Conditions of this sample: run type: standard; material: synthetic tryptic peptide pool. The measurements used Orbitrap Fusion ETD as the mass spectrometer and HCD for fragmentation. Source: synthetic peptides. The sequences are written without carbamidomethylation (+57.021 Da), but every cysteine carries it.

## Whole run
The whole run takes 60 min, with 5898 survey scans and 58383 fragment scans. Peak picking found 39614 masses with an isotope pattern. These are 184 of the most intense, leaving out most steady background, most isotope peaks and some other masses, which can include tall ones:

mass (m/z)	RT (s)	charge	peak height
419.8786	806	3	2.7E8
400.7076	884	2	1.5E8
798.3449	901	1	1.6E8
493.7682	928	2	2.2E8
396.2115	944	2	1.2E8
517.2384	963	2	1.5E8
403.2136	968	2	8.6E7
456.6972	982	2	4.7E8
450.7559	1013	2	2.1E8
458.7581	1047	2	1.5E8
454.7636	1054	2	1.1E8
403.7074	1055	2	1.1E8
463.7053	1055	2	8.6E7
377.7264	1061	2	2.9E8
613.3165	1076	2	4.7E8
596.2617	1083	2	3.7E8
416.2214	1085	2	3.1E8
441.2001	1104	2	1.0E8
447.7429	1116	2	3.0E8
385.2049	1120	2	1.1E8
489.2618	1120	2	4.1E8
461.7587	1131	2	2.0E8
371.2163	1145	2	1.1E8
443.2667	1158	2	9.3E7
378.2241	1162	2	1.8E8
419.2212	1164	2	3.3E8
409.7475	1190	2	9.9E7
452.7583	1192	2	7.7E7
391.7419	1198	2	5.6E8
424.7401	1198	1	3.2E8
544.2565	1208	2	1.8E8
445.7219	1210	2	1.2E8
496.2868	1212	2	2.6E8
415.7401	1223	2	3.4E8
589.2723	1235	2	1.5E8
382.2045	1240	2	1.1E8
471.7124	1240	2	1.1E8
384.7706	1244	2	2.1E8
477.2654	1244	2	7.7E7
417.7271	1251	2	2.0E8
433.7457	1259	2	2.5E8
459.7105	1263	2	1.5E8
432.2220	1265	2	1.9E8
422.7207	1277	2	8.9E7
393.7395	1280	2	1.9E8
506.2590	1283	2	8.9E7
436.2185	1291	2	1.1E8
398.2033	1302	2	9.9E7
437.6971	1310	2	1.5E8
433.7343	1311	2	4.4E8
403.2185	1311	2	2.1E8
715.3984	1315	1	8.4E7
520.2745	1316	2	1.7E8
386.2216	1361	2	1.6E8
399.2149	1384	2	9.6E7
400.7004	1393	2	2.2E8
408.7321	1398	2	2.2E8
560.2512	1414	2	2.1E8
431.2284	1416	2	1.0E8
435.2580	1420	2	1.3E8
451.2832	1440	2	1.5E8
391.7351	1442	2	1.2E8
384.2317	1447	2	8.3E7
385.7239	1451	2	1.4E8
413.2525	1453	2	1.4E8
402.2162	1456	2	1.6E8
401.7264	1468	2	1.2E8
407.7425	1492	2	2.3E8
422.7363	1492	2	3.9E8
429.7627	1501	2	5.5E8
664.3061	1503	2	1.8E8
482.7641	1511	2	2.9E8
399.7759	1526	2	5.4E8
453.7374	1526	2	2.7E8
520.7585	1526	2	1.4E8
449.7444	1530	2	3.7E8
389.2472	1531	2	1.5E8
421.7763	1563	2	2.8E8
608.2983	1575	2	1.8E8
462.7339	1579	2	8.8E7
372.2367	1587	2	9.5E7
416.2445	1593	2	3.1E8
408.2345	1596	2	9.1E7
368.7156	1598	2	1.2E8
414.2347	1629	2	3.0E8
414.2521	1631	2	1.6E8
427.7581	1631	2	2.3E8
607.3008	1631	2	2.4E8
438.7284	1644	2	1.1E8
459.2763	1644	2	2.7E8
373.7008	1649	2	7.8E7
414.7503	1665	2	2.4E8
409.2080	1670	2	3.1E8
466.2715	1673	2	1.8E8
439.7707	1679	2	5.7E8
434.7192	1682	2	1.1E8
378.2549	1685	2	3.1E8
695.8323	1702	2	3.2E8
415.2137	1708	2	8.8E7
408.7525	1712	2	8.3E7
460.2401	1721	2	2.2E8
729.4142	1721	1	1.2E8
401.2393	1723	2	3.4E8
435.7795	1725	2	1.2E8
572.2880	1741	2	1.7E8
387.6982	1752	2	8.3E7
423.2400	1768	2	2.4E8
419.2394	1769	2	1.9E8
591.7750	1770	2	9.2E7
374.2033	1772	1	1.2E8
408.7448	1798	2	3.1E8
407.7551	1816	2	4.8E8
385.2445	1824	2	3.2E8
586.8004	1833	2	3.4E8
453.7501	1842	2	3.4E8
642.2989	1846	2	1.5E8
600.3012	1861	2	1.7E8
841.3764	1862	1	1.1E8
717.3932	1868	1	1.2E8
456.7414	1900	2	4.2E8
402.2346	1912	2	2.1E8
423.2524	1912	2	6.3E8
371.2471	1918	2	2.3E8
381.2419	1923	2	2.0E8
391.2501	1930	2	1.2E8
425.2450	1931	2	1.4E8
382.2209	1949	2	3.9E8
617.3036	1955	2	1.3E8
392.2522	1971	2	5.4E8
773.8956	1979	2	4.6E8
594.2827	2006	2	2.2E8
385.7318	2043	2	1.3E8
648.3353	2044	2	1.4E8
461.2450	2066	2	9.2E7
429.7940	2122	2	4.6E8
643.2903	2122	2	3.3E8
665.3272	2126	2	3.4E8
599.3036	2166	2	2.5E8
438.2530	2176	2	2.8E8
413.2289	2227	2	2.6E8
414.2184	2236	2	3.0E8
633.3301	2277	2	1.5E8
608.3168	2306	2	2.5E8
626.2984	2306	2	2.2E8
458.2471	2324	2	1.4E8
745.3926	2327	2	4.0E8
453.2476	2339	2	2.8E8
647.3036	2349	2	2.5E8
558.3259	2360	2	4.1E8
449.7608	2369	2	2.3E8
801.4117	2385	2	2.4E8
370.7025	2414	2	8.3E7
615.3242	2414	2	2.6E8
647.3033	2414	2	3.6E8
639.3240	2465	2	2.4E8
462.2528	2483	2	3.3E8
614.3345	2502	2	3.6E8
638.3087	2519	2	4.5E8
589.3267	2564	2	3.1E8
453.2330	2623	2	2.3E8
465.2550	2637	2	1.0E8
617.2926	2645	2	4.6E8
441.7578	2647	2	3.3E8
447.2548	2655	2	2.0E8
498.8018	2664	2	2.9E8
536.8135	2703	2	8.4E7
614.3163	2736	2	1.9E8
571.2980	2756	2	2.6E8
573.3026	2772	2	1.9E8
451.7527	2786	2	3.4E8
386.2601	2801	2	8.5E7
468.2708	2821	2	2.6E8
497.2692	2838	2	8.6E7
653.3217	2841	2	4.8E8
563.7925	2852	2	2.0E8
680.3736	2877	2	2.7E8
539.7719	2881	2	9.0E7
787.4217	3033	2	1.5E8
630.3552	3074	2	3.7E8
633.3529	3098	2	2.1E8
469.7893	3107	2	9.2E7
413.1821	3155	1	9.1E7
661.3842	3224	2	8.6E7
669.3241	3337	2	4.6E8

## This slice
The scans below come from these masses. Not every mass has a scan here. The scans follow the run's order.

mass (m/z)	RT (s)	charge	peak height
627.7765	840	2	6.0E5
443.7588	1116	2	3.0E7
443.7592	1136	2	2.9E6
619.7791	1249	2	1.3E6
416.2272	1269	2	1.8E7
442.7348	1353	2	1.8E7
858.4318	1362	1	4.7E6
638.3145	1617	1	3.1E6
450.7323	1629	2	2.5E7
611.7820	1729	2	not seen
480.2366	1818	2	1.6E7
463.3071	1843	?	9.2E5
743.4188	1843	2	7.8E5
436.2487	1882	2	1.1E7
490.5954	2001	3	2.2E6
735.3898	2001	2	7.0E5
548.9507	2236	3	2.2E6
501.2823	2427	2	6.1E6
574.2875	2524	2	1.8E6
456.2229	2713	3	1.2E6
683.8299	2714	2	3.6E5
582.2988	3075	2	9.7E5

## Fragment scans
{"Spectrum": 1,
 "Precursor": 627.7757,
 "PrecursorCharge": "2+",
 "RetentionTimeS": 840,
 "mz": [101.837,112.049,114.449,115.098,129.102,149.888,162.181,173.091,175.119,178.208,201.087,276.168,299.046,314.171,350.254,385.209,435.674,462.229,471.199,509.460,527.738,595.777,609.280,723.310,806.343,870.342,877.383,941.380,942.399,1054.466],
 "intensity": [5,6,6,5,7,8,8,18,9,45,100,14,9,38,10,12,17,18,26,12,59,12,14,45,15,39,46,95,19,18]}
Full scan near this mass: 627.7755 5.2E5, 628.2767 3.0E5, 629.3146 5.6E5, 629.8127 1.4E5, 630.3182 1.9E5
Labelled peaks:
a2	173.091
y1	175.119
b2	201.087
y2	276.168
b3	314.171
b4	385.209
y7^2+	435.674
y4	462.229
y8^2+	471.199
y9^2+	527.738
precursor-64^2+	595.777
y6	723.310
y7-64	806.343
y7	870.342
y8-64	877.383
y8	941.380
y9	1054.466
Candidate: AEIAM(+15.99)NM(+15.99)GETR
How sure: 0.99

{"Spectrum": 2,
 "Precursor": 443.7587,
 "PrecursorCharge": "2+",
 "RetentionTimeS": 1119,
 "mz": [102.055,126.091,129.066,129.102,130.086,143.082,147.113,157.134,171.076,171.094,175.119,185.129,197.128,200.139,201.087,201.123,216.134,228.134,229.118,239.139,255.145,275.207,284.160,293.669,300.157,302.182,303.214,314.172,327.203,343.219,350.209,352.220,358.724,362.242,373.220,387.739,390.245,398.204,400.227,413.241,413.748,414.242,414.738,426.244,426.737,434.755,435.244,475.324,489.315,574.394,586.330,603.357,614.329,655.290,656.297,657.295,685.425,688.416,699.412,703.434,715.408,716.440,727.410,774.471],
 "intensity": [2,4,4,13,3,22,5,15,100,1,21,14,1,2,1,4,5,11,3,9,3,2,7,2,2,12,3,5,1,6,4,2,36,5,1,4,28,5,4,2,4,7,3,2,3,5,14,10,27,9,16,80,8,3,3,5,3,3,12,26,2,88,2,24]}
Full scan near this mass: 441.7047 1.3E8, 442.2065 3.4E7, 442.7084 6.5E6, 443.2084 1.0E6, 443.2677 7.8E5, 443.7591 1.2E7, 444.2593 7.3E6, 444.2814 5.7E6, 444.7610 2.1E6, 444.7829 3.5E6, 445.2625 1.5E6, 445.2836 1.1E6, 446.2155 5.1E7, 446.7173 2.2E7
Labelled peaks:
a1	143.082
b1	171.076
y1	175.119
internal IN-28	200.139
internal SK	216.134
internal IN	228.134
b2	284.160
y5-17^2+	293.669
y5^2+	302.182
y2	303.214
internal INV	327.203
y6-17^2+	350.209
y6^2+	358.724
y3-17	373.220
y3	390.245
b3	398.204
precursor-18^2+	434.755
precursor-17^2+	435.244
y4	489.315
y5-17	586.330
y5	603.357
y6-17	699.412
y6	716.440
Candidate: (+42.01)-QINVSKR
How sure: 0.90

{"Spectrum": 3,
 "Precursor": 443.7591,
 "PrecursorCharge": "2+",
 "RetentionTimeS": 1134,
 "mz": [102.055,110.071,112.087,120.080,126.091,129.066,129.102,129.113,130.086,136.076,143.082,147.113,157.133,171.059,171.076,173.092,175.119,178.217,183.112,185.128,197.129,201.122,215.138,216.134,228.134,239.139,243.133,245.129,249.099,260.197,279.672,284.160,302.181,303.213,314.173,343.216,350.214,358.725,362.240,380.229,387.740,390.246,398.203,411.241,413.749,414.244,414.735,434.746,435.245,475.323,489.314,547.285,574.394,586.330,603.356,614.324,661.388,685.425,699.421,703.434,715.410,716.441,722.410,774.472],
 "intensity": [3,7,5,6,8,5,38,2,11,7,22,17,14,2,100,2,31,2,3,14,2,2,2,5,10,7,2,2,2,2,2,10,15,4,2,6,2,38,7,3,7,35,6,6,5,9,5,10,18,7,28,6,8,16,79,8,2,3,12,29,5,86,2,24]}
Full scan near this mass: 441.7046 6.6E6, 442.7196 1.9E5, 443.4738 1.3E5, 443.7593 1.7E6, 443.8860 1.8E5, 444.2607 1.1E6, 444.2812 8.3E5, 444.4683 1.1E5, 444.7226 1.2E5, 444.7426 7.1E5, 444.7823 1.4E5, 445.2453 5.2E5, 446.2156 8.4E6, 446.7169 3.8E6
Same precursor as scan 2 and at about the same time. Recurring here: that scan's y1, y2, y3, y4, y5, y5^2+, y6 and y6^2+.
Labelled peaks:
R-17 immonium	112.087
R immonium	129.113
a1	143.082
b1	171.076
y1	175.119
internal SK	216.134
internal IN	228.134
b2	284.160
y5^2+	302.181
y2	303.213
y6-17^2+	350.214
y6^2+	358.725
y3	390.246
b3	398.203
precursor-17^2+	435.245
y4	489.314
y5-17	586.330
y5	603.356
y6-17	699.421
y6	716.441
Candidate: (+42.01)-QINVSKR
How sure: 0.90

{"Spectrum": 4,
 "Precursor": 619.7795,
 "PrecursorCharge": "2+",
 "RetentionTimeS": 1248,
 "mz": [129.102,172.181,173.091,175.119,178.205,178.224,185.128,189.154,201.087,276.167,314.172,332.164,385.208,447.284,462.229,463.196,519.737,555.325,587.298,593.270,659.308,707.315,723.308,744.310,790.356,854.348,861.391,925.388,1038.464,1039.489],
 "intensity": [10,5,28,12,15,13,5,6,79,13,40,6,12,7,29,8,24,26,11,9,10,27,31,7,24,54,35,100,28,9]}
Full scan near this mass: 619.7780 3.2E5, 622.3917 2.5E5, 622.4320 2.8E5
Against scan 1, the neutral mass is about 15.99 Da lighter. Shared peaks include scan 1's b2, b3, b4, y1, y2 and y4. Moved by the same mass, divided by the ion's charge: that scan's y6 to 707.315, y7 to 854.348, y8 to 925.388, y8^2+ to 463.196, y9 to 1038.464.
Labelled peaks:
a2	173.091
y1	175.119
internal IA	185.128
b2	201.087
y2	276.167
b3	314.172
internal IAM(+15.99)	332.164
b4	385.208
y4	462.229
y8^2+	463.196
y9^2+	519.737
y5	593.270
y6	707.315
y7-64	790.356
y7	854.348
y8-64	861.391
y8	925.388
y9	1038.464
Candidate: AEIAM(+15.99)NMGETR
How sure: 0.90
Runners-up: AEIAMNM(+15.99)GETR 0.10
The site of the modification is ambiguous.

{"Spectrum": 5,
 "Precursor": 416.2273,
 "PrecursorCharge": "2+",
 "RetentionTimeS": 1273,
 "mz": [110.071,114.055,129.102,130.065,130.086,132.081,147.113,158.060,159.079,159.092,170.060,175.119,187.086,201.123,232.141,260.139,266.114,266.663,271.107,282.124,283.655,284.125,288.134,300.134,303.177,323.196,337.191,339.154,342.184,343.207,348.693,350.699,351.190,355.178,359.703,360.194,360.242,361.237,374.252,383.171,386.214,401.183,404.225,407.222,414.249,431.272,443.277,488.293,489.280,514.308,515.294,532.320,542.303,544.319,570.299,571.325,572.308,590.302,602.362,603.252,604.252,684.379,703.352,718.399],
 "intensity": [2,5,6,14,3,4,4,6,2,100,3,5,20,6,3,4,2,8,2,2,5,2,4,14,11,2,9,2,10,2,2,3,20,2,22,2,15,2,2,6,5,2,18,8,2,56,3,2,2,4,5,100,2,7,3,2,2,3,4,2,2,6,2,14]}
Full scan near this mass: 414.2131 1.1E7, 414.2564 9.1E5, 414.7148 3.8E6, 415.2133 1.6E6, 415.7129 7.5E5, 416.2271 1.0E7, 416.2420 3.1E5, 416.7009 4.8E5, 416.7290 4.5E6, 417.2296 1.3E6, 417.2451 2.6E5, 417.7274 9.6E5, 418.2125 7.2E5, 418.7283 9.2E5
Labelled peaks:
b1	114.055
y1-18	129.102
y1-17	130.086
y1	147.113
W immonium	159.092
internal WT-28	260.139
y5^2+	266.663
b2-18	282.124
internal WT	288.134
b2	300.134
y3-17	343.207
y6-18^2+	350.699
y6-17^2+	351.190
y6^2+	359.703
b3-18	383.171
internal TAGR	386.214
b3	401.183
precursor-18^2+	407.222
y4-17	414.249
y4	431.272
y5-18	514.308
y5-17	515.294
y5	532.320
y6	718.399
Candidate: (+42.01)-AWTAGRK
How sure: 0.85

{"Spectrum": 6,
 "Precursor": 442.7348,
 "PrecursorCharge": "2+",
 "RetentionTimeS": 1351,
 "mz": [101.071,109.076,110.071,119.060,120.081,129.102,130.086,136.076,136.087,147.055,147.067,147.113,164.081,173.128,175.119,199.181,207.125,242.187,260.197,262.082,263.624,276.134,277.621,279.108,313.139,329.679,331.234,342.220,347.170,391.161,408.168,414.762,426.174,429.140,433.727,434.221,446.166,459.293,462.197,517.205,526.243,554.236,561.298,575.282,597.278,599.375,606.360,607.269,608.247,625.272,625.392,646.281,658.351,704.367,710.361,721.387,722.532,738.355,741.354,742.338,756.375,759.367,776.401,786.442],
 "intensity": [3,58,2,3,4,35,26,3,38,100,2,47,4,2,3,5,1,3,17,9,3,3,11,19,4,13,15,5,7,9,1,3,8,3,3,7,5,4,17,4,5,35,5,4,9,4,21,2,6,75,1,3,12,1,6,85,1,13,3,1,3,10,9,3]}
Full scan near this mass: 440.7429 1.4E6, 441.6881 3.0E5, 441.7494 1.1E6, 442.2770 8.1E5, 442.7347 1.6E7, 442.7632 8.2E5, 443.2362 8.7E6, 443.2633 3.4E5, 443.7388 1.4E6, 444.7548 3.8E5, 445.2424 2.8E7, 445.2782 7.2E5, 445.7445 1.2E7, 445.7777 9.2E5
Labelled peaks:
Q immonium	101.071
H immonium	110.071
F immonium	120.081
y1-18	129.102
y1-17	130.086
a1	136.087
y1	147.113
b1	164.081
y2-18	242.187
y2	260.197
internal FQ	276.134
b4^2+	277.621
b2	279.108
b5^2+	313.139
y3	331.234
internal FQA	347.170
internal DFQ	391.161
b3-18	408.168
b3	426.174
precursor-18^2+	433.727
precursor-17^2+	434.221
y4	459.293
internal DFQA	462.197
a4	526.243
b4	554.236
a5	597.278
y5	606.360
b5-17	608.247
b5	625.272
y6-17	704.367
a6	710.361
y6	721.387
b6	738.355
Candidate: (+26.02)-HDFQALK
How sure: 0.80

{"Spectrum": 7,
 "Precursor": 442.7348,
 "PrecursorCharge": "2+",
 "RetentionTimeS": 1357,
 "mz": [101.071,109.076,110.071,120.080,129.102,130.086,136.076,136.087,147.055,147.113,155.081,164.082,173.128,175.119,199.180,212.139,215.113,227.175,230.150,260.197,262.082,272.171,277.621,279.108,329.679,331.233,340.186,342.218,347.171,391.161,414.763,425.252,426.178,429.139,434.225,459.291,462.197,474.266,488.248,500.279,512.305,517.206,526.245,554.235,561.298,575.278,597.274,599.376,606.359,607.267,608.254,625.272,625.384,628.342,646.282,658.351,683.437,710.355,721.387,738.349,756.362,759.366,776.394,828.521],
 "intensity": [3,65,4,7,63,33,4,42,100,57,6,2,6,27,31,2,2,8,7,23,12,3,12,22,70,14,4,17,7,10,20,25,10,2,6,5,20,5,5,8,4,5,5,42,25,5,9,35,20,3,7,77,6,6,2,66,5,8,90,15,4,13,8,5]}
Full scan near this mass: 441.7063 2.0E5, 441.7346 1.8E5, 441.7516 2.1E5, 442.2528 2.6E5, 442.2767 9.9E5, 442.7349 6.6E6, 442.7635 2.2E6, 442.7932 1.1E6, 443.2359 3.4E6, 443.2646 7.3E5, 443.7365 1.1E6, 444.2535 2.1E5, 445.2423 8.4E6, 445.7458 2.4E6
Labelled peaks:
Q immonium	101.071
H immonium	110.071
F immonium	120.080
y1-18	129.102
y1-17	130.086
a1	136.087
y1	147.113
b1	164.082
y4^2+	230.150
y2	260.197
b4^2+	277.621
b2	279.108
y3	331.233
internal FQA	347.171
internal DFQ	391.161
b3	426.178
precursor-17^2+	434.225
y4	459.291
internal DFQA	462.197
b4	554.235
a5	597.274
y5	606.359
b5-18	607.267
b5	625.272
y6	721.387
b6	738.349
Candidate: (+26.02)-HDFQALK
How sure: 0.80

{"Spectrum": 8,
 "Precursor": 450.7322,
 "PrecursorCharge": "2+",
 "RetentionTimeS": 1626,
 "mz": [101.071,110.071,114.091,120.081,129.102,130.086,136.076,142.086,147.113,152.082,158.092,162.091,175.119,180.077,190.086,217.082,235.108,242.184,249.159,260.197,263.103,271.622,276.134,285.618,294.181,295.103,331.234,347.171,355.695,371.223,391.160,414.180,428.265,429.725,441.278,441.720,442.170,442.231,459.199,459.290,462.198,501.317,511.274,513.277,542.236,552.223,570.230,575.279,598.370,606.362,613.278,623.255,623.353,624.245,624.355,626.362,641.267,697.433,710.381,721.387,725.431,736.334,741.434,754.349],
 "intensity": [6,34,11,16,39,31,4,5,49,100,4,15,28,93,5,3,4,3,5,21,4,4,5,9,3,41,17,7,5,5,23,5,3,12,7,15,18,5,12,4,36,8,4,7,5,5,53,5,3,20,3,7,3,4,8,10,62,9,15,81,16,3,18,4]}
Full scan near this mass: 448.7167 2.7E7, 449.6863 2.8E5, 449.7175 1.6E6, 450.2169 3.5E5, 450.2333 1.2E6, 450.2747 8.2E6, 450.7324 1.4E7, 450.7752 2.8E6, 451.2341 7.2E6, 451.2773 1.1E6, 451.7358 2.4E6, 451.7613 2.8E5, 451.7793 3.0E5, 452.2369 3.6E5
Labelled peaks:
Q immonium	101.071
H immonium	110.071
F immonium	120.081
y1-18	129.102
y1-17	130.086
y1	147.113
a1	152.082
b1	180.077
internal DF-28	235.108
y2-18	242.184
y2	260.197
internal DF	263.103
internal FQ	276.134
b4^2+	285.618
b2	295.103
y3	331.234
internal FQA	347.171
internal DFQ	391.160
a3	414.180
y4-18	441.278
b3	442.170
y4	459.290
internal DFQA	462.198
a4	542.236
b4-18	552.223
b4	570.230
y5	606.362
b5-18	623.255
b5-17	624.245
b5	641.267
y6	721.387
b6-18	736.334
b6	754.349
Candidate: (+42.01)-HDFQALK
How sure: 0.90

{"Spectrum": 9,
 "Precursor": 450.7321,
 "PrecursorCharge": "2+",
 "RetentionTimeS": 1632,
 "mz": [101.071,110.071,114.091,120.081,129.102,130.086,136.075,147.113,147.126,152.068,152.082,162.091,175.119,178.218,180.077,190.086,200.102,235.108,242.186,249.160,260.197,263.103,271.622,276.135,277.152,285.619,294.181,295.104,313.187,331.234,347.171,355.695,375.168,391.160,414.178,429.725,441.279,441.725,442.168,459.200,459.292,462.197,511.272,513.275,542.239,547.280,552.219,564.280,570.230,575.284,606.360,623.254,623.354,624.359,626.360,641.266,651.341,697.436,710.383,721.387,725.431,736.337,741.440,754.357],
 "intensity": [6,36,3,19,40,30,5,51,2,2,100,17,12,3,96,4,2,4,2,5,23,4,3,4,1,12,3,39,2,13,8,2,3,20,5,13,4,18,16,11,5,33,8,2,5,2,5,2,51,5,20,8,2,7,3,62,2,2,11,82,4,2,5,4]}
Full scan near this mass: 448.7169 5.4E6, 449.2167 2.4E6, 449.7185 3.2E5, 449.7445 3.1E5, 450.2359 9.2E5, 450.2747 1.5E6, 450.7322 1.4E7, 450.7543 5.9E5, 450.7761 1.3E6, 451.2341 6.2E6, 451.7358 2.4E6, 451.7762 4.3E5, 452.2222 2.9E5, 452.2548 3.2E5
The same precursor as scan 8 and at about the same time. The peaks in common include that scan's b5, b6, y1, y2, y3, y4, y5 and y6.
Labelled peaks:
Q immonium	101.071
H immonium	110.071
F immonium	120.081
y1-18	129.102
y1-17	130.086
y1	147.113
a1	152.082
b1	180.077
internal QA	200.102
internal DF-28	235.108
y2-18	242.186
y2	260.197
internal DF	263.103
internal FQ	276.135
b4^2+	285.619
b2	295.104
internal QAL	313.187
y3	331.234
internal FQA	347.171
internal DFQ	391.160
a3	414.178
y4-18	441.279
precursor-18^2+	441.725
b3	442.168
y4	459.292
internal DFQA	462.197
a4	542.239
b4-18	552.219
b4	570.230
y5	606.360
b5-18	623.254
b5	641.266
y6	721.387
b6-18	736.337
b6	754.357
Candidate: (+42.01)-HDFQALK
How sure: 0.90

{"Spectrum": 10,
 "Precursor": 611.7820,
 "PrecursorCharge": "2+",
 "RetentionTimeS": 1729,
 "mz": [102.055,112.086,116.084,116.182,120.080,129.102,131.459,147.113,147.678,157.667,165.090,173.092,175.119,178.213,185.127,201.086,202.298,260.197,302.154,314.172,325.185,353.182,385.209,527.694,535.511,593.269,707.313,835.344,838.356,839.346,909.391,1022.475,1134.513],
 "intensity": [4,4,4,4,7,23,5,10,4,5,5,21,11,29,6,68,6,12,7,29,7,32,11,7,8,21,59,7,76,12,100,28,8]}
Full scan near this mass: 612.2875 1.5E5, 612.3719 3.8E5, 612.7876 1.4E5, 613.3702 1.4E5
Relative to scan 4, this peptide measures about 15.99 Da lighter. Recurring here: that scan's b2, b3, b4, y1, y5 and y6. Moved by the same mass: that scan's y7 to 838.356, y8 to 909.391, y9 to 1022.475.
Labelled peaks:
E immonium	102.055
R-17 immonium	112.086
a2	173.092
y1	175.119
internal IA	185.127
b2	201.086
b3	314.172
b4	385.209
y5	593.269
y6	707.313
y7	838.356
y8	909.391
y9	1022.475
Candidate: AEIAMNMGETR
How sure: 0.99

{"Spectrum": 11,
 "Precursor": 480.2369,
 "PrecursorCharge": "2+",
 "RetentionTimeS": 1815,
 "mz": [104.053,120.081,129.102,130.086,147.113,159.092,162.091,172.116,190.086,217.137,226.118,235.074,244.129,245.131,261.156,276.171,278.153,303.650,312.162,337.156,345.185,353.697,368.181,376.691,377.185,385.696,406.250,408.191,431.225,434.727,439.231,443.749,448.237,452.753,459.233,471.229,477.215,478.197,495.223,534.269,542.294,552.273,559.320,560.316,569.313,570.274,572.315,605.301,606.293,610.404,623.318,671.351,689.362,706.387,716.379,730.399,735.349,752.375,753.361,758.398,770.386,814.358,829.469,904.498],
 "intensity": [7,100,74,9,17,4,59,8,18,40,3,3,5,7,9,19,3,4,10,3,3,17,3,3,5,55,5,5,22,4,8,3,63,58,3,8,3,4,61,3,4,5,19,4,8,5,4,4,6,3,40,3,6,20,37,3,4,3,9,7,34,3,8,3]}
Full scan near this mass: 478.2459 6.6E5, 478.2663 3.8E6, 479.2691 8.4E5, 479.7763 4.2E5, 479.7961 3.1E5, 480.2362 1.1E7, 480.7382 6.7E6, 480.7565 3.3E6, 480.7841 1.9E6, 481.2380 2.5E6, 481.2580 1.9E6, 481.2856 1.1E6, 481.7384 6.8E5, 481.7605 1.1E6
Labelled peaks:
M immonium	104.053
F immonium	120.081
y1-18	129.102
y1-17	130.086
y1	147.113
a1	162.091
b1	190.086
internal SM(+15.99)	235.074
y2-17	244.129
y2	261.156
internal FK	276.171
y5-17^2+	303.650
y5^2+	312.162
b2	337.156
y6-64^2+	353.697
y6-18^2+	376.691
y6-17^2+	377.185
y6^2+	385.696
y3	408.191
y4-64	431.225
precursor-64^2+	448.237
precursor-18^2+	471.229
y4-18	477.215
y4-17	478.197
y4	495.223
b4-18	534.269
y5-64	559.320
y5-18	605.301
y5-17	606.293
y5	623.318
y6-64	706.387
y6-18	752.375
y6-17	753.361
y6	770.386
Candidate: (+42.01)-FFKSM(+15.99)NK
How sure: 0.90

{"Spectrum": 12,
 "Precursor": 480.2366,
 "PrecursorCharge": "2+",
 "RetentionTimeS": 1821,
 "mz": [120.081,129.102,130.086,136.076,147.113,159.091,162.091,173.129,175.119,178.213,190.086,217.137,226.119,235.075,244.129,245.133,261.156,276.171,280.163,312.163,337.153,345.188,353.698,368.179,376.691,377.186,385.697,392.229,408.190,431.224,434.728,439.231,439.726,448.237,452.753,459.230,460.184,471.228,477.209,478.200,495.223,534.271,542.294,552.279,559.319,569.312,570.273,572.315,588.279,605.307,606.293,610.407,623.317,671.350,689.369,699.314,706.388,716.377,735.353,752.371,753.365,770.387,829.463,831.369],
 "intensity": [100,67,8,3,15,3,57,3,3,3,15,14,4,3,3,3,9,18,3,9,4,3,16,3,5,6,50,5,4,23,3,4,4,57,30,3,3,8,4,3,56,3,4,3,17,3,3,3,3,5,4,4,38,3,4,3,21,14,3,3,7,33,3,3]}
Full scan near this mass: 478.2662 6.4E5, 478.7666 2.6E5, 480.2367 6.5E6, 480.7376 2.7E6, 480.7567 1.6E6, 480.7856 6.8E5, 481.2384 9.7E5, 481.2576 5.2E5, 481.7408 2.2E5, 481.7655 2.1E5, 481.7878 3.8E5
The same precursor as scan 11 and at about the same time. The peaks in common include that scan's y1, y2, y3, y4, y5, y5^2+, y6 and y6^2+.
Labelled peaks:
F immonium	120.081
y1-18	129.102
y1-17	130.086
y1	147.113
a1	162.091
b1	190.086
internal SM(+15.99)	235.075
y2-17	244.129
y2	261.156
internal FK	276.171
y5-64^2+	280.163
y5^2+	312.163
b2	337.153
y6-64^2+	353.698
y6-18^2+	376.691
y6-17^2+	377.186
y6^2+	385.697
y3	408.190
y4-64	431.224
precursor-64^2+	448.237
precursor-18^2+	471.228
y4-18	477.209
y4-17	478.200
y4	495.223
b4-18	534.271
b4	552.279
y5-64	559.319
y5-18	605.307
y5-17	606.293
y5	623.317
b5	699.314
y6-64	706.388
y6-18	752.371
y6-17	753.365
y6	770.387
Candidate: (+42.01)-FFKSM(+15.99)NK
How sure: 0.85

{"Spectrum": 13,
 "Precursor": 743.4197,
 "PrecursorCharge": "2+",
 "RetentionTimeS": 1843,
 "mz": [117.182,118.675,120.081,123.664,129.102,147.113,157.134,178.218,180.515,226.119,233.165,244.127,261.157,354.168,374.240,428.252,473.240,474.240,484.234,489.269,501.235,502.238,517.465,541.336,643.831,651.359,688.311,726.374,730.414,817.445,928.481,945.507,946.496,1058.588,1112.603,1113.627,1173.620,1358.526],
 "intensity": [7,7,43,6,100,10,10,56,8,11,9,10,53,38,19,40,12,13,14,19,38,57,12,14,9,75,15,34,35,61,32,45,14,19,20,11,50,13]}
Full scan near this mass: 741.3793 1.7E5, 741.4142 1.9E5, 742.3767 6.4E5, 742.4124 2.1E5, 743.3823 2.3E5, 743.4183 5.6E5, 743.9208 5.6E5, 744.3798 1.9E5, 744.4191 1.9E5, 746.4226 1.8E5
Labelled peaks:
y1-18	129.102
y1	147.113
a2	157.134
y2-17	244.127
y2	261.157
y3	374.240
b4	428.252
y4	489.269
b5	541.336
y12^2+	651.359
y7	730.414
y8	817.445
y9-17	928.481
y9	945.507
y10	1058.588
b11	1112.603
y11	1173.620
Candidate: ALKDIQSGALDINK
How sure: 0.99

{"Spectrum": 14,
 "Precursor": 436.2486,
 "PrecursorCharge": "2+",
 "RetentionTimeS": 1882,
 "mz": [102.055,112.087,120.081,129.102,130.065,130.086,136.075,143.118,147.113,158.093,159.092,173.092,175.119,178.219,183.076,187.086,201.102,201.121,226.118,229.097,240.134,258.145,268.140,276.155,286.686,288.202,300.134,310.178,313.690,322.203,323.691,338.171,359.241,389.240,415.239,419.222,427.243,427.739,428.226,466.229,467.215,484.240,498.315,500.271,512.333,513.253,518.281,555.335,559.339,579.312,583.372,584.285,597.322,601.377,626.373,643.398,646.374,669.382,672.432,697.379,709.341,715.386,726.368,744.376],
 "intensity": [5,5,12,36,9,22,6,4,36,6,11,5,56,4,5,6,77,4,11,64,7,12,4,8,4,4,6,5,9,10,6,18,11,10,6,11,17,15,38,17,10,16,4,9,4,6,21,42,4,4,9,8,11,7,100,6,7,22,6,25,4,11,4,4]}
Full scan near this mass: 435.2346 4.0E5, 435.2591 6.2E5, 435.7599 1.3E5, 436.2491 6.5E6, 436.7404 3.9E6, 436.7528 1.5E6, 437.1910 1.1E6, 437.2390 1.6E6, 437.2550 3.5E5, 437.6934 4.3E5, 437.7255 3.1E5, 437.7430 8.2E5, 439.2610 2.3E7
Labelled peaks:
R-17 immonium	112.087
y1-17	158.093
W immonium	159.092
y1	175.119
a1	201.102
b1	229.097
y5^2+	286.686
y2	288.202
b2	300.134
y6-17^2+	313.690
y6^2+	322.203
y3	359.241
precursor-18^2+	427.243
precursor-17^2+	427.739
y4-17	498.315
b4	513.253
y5-17	555.335
y6-17	626.373
y6	643.398
a6	669.382
b6	697.379
Candidate: (+42.01)-WAGRALR
How sure: 0.90

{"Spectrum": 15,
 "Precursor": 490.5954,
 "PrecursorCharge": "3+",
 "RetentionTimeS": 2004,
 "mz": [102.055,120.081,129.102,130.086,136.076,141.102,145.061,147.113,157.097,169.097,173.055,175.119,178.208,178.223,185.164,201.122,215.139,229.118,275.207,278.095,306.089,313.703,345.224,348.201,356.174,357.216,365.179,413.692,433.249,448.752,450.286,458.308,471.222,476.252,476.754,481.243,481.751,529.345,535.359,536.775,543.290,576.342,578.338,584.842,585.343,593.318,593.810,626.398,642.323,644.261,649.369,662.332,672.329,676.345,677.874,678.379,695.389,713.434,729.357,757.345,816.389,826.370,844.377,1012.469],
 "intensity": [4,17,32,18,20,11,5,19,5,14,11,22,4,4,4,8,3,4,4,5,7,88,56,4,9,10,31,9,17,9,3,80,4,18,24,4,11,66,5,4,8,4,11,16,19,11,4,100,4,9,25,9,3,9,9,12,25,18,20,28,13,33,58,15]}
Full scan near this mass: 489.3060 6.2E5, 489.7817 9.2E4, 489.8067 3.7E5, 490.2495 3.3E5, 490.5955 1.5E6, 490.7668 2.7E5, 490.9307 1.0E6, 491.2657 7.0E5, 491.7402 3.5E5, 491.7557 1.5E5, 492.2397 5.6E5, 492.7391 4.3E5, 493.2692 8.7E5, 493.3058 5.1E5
Labelled peaks:
E immonium	102.055
internal PA-28	141.102
a2	145.061
internal PA	169.097
b2	173.055
y1	175.119
internal LS	201.122
y6^2+	313.703
y3	345.224
y7^2+	357.216
b8-18^2+	413.692
y4	458.308
b9^2+	471.222
y5	529.345
y11^2+	584.842
y11^2+ M+1	585.343
y6	626.398
b6	644.261
y12^2+	649.369
y13^2+	677.874
y13^2+ M+1	678.379
y7	713.434
a7	729.357
b7	757.345
a8	816.389
b8-18	826.370
b8	844.377
b10	1012.469
Candidate: DGEERGLSPALGLR
How sure: 0.99

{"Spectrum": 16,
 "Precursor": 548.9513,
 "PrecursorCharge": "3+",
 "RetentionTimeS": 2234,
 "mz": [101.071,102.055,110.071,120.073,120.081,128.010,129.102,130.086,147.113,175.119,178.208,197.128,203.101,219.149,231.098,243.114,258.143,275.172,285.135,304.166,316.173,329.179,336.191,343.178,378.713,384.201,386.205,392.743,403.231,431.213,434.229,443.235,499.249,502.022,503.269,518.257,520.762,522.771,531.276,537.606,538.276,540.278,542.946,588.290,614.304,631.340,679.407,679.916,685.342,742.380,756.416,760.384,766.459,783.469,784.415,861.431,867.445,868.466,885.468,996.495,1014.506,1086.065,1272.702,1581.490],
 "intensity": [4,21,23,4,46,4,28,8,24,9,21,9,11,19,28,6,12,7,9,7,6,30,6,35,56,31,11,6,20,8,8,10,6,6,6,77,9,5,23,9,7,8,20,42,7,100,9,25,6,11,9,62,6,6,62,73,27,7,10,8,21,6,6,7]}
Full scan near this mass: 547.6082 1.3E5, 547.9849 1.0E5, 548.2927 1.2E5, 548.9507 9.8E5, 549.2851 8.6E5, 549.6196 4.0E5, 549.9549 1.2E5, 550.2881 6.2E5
Labelled peaks:
Q immonium	101.071
E immonium	102.055
H immonium	110.071
F immonium	120.081
y1-18	129.102
y1-17	130.086
y1	147.113
internal PV	197.128
internal TE-28	203.101
a2	219.149
internal TE	231.098
y2-17	258.143
y2	275.172
internal HF	285.135
y5^2+	316.173
b6^2+	343.178
b3	384.201
y3-17	386.205
y3	403.231
y7^2+	431.213
b8-18^2+	434.229
b8^2+	443.235
y4	518.257
y9-17^2+	520.762
b4	531.276
precursor-18^3+	542.946
b5	588.290
y5	631.340
b6	685.342
y6-18	742.380
a7	756.416
y6	760.384
b7	784.415
y7	861.431
b8-18	867.445
b8	885.468
b9-18	996.495
b9	1014.506
Candidate: FVHFGPVTELDQQK
How sure: 0.99

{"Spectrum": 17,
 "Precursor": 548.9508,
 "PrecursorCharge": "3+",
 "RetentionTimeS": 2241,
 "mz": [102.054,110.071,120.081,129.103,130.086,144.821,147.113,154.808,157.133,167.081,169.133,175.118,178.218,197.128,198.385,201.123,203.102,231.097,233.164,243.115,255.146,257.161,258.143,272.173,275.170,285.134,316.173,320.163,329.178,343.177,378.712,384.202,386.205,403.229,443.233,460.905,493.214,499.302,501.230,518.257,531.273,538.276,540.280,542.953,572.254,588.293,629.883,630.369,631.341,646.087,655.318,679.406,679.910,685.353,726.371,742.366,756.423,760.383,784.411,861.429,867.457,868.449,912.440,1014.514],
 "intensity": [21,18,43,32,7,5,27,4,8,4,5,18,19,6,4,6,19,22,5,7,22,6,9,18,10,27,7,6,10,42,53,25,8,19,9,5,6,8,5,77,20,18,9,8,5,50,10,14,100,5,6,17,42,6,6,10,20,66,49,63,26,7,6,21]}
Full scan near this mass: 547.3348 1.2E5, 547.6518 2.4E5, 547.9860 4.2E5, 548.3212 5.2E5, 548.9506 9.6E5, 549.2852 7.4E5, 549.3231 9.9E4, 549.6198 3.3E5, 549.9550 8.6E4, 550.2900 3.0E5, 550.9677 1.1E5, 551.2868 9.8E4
The same precursor as scan 16 and at about the same time. Recurring here: scan 16's y1, y2, y3, y4, y5, y5^2+, y6 and y7.
Labelled peaks:
E immonium	102.054
H immonium	110.071
F immonium	120.081
y1-18	129.103
y1-17	130.086
y1	147.113
internal PV-28	169.133
internal PV	197.128
internal VT	201.123
internal TE-28	203.102
internal TE	231.097
y2-18	257.161
y2-17	258.143
y2	275.170
internal HF	285.134
y5^2+	316.173
b6^2+	343.177
b3	384.202
y3-17	386.205
y3	403.229
b8^2+	443.233
y4-17	501.230
y4	518.257
b4	531.273
precursor-18^3+	542.953
b5	588.293
y5	631.341
b6	685.353
y6-18	742.366
a7	756.423
y6	760.383
b7	784.411
y7	861.429
b8-18	867.457
b9	1014.514
Candidate: FVHFGPVTELDQQK
How sure: 0.99

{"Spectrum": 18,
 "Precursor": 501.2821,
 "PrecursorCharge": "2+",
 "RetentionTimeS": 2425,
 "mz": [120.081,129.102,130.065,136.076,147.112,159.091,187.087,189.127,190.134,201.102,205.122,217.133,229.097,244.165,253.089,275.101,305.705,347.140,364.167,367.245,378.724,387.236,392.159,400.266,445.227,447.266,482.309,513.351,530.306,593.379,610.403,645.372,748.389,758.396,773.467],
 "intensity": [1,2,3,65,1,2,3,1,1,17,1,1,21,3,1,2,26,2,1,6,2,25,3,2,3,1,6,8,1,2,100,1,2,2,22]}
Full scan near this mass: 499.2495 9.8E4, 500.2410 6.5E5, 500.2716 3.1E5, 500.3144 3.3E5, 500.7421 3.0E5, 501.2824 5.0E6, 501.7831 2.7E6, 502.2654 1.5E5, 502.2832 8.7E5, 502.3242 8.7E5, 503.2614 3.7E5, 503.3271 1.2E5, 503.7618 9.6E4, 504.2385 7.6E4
Labelled peaks:
y1-18	129.102
Y immonium	136.076
y1	147.112
W immonium	159.091
a1	201.102
b1	229.097
y2	244.165
y5^2+	305.705
a2	364.167
internal PLR	367.245
y6-17^2+	378.724
y6^2+	387.236
b2	392.159
y3	400.266
y4	513.351
internal YPLR	530.306
y5-17	593.379
y5	610.403
b5	758.396
y6	773.467
Candidate: (+42.01)-WYPLRPK
How sure: 0.85

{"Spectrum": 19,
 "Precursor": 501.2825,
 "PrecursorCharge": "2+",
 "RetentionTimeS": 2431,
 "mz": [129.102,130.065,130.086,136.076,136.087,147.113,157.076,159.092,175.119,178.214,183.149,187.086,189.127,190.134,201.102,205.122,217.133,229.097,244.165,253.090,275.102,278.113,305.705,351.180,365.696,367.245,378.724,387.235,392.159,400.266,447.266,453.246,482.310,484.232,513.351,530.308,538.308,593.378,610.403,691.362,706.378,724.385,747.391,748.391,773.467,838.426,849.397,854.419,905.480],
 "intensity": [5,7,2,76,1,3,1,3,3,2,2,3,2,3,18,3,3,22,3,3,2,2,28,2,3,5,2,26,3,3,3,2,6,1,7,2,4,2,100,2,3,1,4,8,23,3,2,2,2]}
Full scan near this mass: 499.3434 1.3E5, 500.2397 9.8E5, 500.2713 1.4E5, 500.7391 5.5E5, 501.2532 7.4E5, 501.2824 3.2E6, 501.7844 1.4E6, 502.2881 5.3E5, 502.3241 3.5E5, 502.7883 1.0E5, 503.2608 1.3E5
The same precursor as scan 18 and at about the same time. Shared peaks include scan 18's y1, y2, y3, y4, y5, y5^2+, y6 and y6^2+.
Labelled peaks:
y1-18	129.102
y1-17	130.086
Y immonium	136.076
y1	147.113
W immonium	159.092
a1	201.102
b1	229.097
y2	244.165
y5^2+	305.705
internal PLR	367.245
y6-17^2+	378.724
y6^2+	387.235
b2	392.159
y3	400.266
y4	513.351
internal YPLR	530.308
y5-17	593.378
y5	610.403
y6	773.467
b6-17	838.426
Candidate: (+42.01)-WYPLRPK
How sure: 0.85

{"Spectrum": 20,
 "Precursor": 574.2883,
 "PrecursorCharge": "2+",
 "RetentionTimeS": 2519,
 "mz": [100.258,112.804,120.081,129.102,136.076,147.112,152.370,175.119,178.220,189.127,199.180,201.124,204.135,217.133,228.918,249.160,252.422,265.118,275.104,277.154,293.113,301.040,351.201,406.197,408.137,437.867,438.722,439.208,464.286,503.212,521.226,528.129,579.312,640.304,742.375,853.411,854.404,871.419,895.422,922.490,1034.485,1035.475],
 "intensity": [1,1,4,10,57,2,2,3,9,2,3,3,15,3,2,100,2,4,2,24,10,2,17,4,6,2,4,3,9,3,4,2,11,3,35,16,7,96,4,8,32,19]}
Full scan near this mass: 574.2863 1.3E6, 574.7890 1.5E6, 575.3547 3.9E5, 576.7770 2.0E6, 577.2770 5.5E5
Labelled peaks:
F immonium	120.081
y1-18	129.102
Y immonium	136.076
y1	147.112
y2	204.135
a2	249.160
internal YE-28	265.118
internal YE-18	275.104
b2	277.154
internal YE	293.113
y3	351.201
b3	406.197
internal EYD	408.137
y4	464.286
internal EYDL	521.226
y5	579.312
y6	742.375
y7-18	853.411
y7	871.419
y8	1034.485
Candidate: LYEYDLFGK
How sure: 0.99

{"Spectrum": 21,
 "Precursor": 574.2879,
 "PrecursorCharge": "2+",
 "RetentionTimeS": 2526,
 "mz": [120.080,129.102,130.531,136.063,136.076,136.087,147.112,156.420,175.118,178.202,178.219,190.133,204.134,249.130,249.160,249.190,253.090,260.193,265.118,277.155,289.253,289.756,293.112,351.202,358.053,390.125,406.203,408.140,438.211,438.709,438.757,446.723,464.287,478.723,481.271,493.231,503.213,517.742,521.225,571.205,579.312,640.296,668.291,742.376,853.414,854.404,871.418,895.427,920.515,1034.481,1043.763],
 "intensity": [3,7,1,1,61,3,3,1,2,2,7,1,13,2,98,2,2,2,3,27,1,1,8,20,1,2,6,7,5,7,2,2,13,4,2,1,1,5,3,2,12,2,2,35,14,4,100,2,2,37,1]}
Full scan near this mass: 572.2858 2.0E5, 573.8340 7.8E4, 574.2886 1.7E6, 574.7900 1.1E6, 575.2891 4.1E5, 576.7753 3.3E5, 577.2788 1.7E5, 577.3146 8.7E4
The same precursor as scan 20 and at about the same time. Recurring here: scan 20's y1, y2, y3, y4, y5, y6, y7 and y8.
Labelled peaks:
F immonium	120.080
y1-18	129.102
Y immonium	136.076
y1	147.112
y2	204.134
a2	249.160
internal YE-28	265.118
b2	277.155
internal YE	293.112
y3	351.202
internal EYD	408.140
y4	464.287
y8^2+	517.742
internal EYDL	521.225
internal YEYD	571.205
y5	579.312
y6	742.376
y7-18	853.414
y7	871.418
y8	1034.481
Candidate: LYEYDLFGK
How sure: 0.99

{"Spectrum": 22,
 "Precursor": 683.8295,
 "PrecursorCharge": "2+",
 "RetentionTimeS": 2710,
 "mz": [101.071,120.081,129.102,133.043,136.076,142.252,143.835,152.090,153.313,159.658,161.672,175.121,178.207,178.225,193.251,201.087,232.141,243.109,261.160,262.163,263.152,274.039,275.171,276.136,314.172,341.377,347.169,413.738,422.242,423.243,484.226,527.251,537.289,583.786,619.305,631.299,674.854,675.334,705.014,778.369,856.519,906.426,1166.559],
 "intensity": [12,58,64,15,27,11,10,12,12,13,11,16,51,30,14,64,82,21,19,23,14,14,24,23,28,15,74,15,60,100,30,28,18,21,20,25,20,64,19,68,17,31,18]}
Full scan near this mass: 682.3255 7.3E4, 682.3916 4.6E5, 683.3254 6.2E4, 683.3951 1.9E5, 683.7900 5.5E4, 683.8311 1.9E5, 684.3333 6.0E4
Labelled peaks:
Q immonium	101.071
F immonium	120.081
y1	175.121
b2	201.087
y2	232.141
internal LF	261.160
internal FQ	276.136
b3	314.172
y3	347.169
y4	484.226
y8^2+	527.251
y9^2+	583.786
y10^2+	619.305
y5	631.299
y6	778.369
y7	906.426
y9	1166.559
Candidate: EALFQFFHN(+0.98)GR
How sure: 0.99

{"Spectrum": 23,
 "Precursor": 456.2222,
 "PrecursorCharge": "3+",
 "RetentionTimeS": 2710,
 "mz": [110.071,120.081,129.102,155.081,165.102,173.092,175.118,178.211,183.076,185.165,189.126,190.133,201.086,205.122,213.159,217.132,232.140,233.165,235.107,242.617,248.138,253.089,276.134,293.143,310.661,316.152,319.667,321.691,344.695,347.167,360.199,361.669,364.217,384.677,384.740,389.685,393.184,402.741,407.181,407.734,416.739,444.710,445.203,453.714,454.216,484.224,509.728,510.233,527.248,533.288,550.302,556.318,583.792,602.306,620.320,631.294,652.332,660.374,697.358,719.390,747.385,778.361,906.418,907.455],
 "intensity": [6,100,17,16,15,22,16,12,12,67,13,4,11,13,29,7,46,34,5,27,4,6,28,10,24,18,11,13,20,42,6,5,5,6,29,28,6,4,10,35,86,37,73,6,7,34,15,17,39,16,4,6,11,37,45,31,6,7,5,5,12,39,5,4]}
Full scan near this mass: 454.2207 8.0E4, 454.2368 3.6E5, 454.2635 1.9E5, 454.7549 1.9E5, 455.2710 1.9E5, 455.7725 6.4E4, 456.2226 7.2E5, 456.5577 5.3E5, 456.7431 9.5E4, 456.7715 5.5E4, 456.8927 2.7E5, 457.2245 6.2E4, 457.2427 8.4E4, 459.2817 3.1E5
Same neutral mass as scan 22, in a different charge state and at about the same time. The peaks in common include scan 22's y2, y3, y4, y5, y6, y7, y8^2+ and y9^2+.
Labelled peaks:
H immonium	110.071
F immonium	120.081
a2	173.092
y1	175.118
b2-18	183.076
b2	201.086
y2	232.140
y4^2+	242.617
internal FQ-28	248.138
internal FQ	276.134
y5^2+	316.152
y3	347.167
y6^2+	389.685
y7-17^2+	445.203
y7^2+	453.714
y7^2+ M+1	454.216
y4	484.224
y8^2+	527.248
y9^2+	583.792
y5	631.294
y6	778.361
y7	906.418
Candidate: EALFQFFHN(+0.98)GR
How sure: 0.99

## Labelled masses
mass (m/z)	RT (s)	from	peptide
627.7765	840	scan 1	AEIAM(+15.99)NM(+15.99)GETR
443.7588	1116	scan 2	(+42.01)-QINVSKR
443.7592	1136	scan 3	(+42.01)-QINVSKR
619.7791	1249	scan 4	AEIAM(+15.99)NMGETR (site uncertain)
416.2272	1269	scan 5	(+42.01)-AWTAGRK
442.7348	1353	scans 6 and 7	(+26.02)-HDFQALK (uncertain)
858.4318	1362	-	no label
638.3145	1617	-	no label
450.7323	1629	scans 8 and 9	(+42.01)-HDFQALK
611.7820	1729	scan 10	AEIAMNMGETR
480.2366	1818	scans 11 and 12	(+42.01)-FFKSM(+15.99)NK
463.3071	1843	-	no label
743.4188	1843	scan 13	ALKDIQSGALDINK
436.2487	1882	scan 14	(+42.01)-WAGRALR
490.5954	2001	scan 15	DGEERGLSPALGLR
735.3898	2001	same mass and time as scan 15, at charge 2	DGEERGLSPALGLR
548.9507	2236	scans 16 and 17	FVHFGPVTELDQQK
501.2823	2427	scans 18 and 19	(+42.01)-WYPLRPK
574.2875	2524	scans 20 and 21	LYEYDLFGK
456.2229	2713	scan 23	EALFQFFHN(+0.98)GR
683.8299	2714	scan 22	EALFQFFHN(+0.98)GR
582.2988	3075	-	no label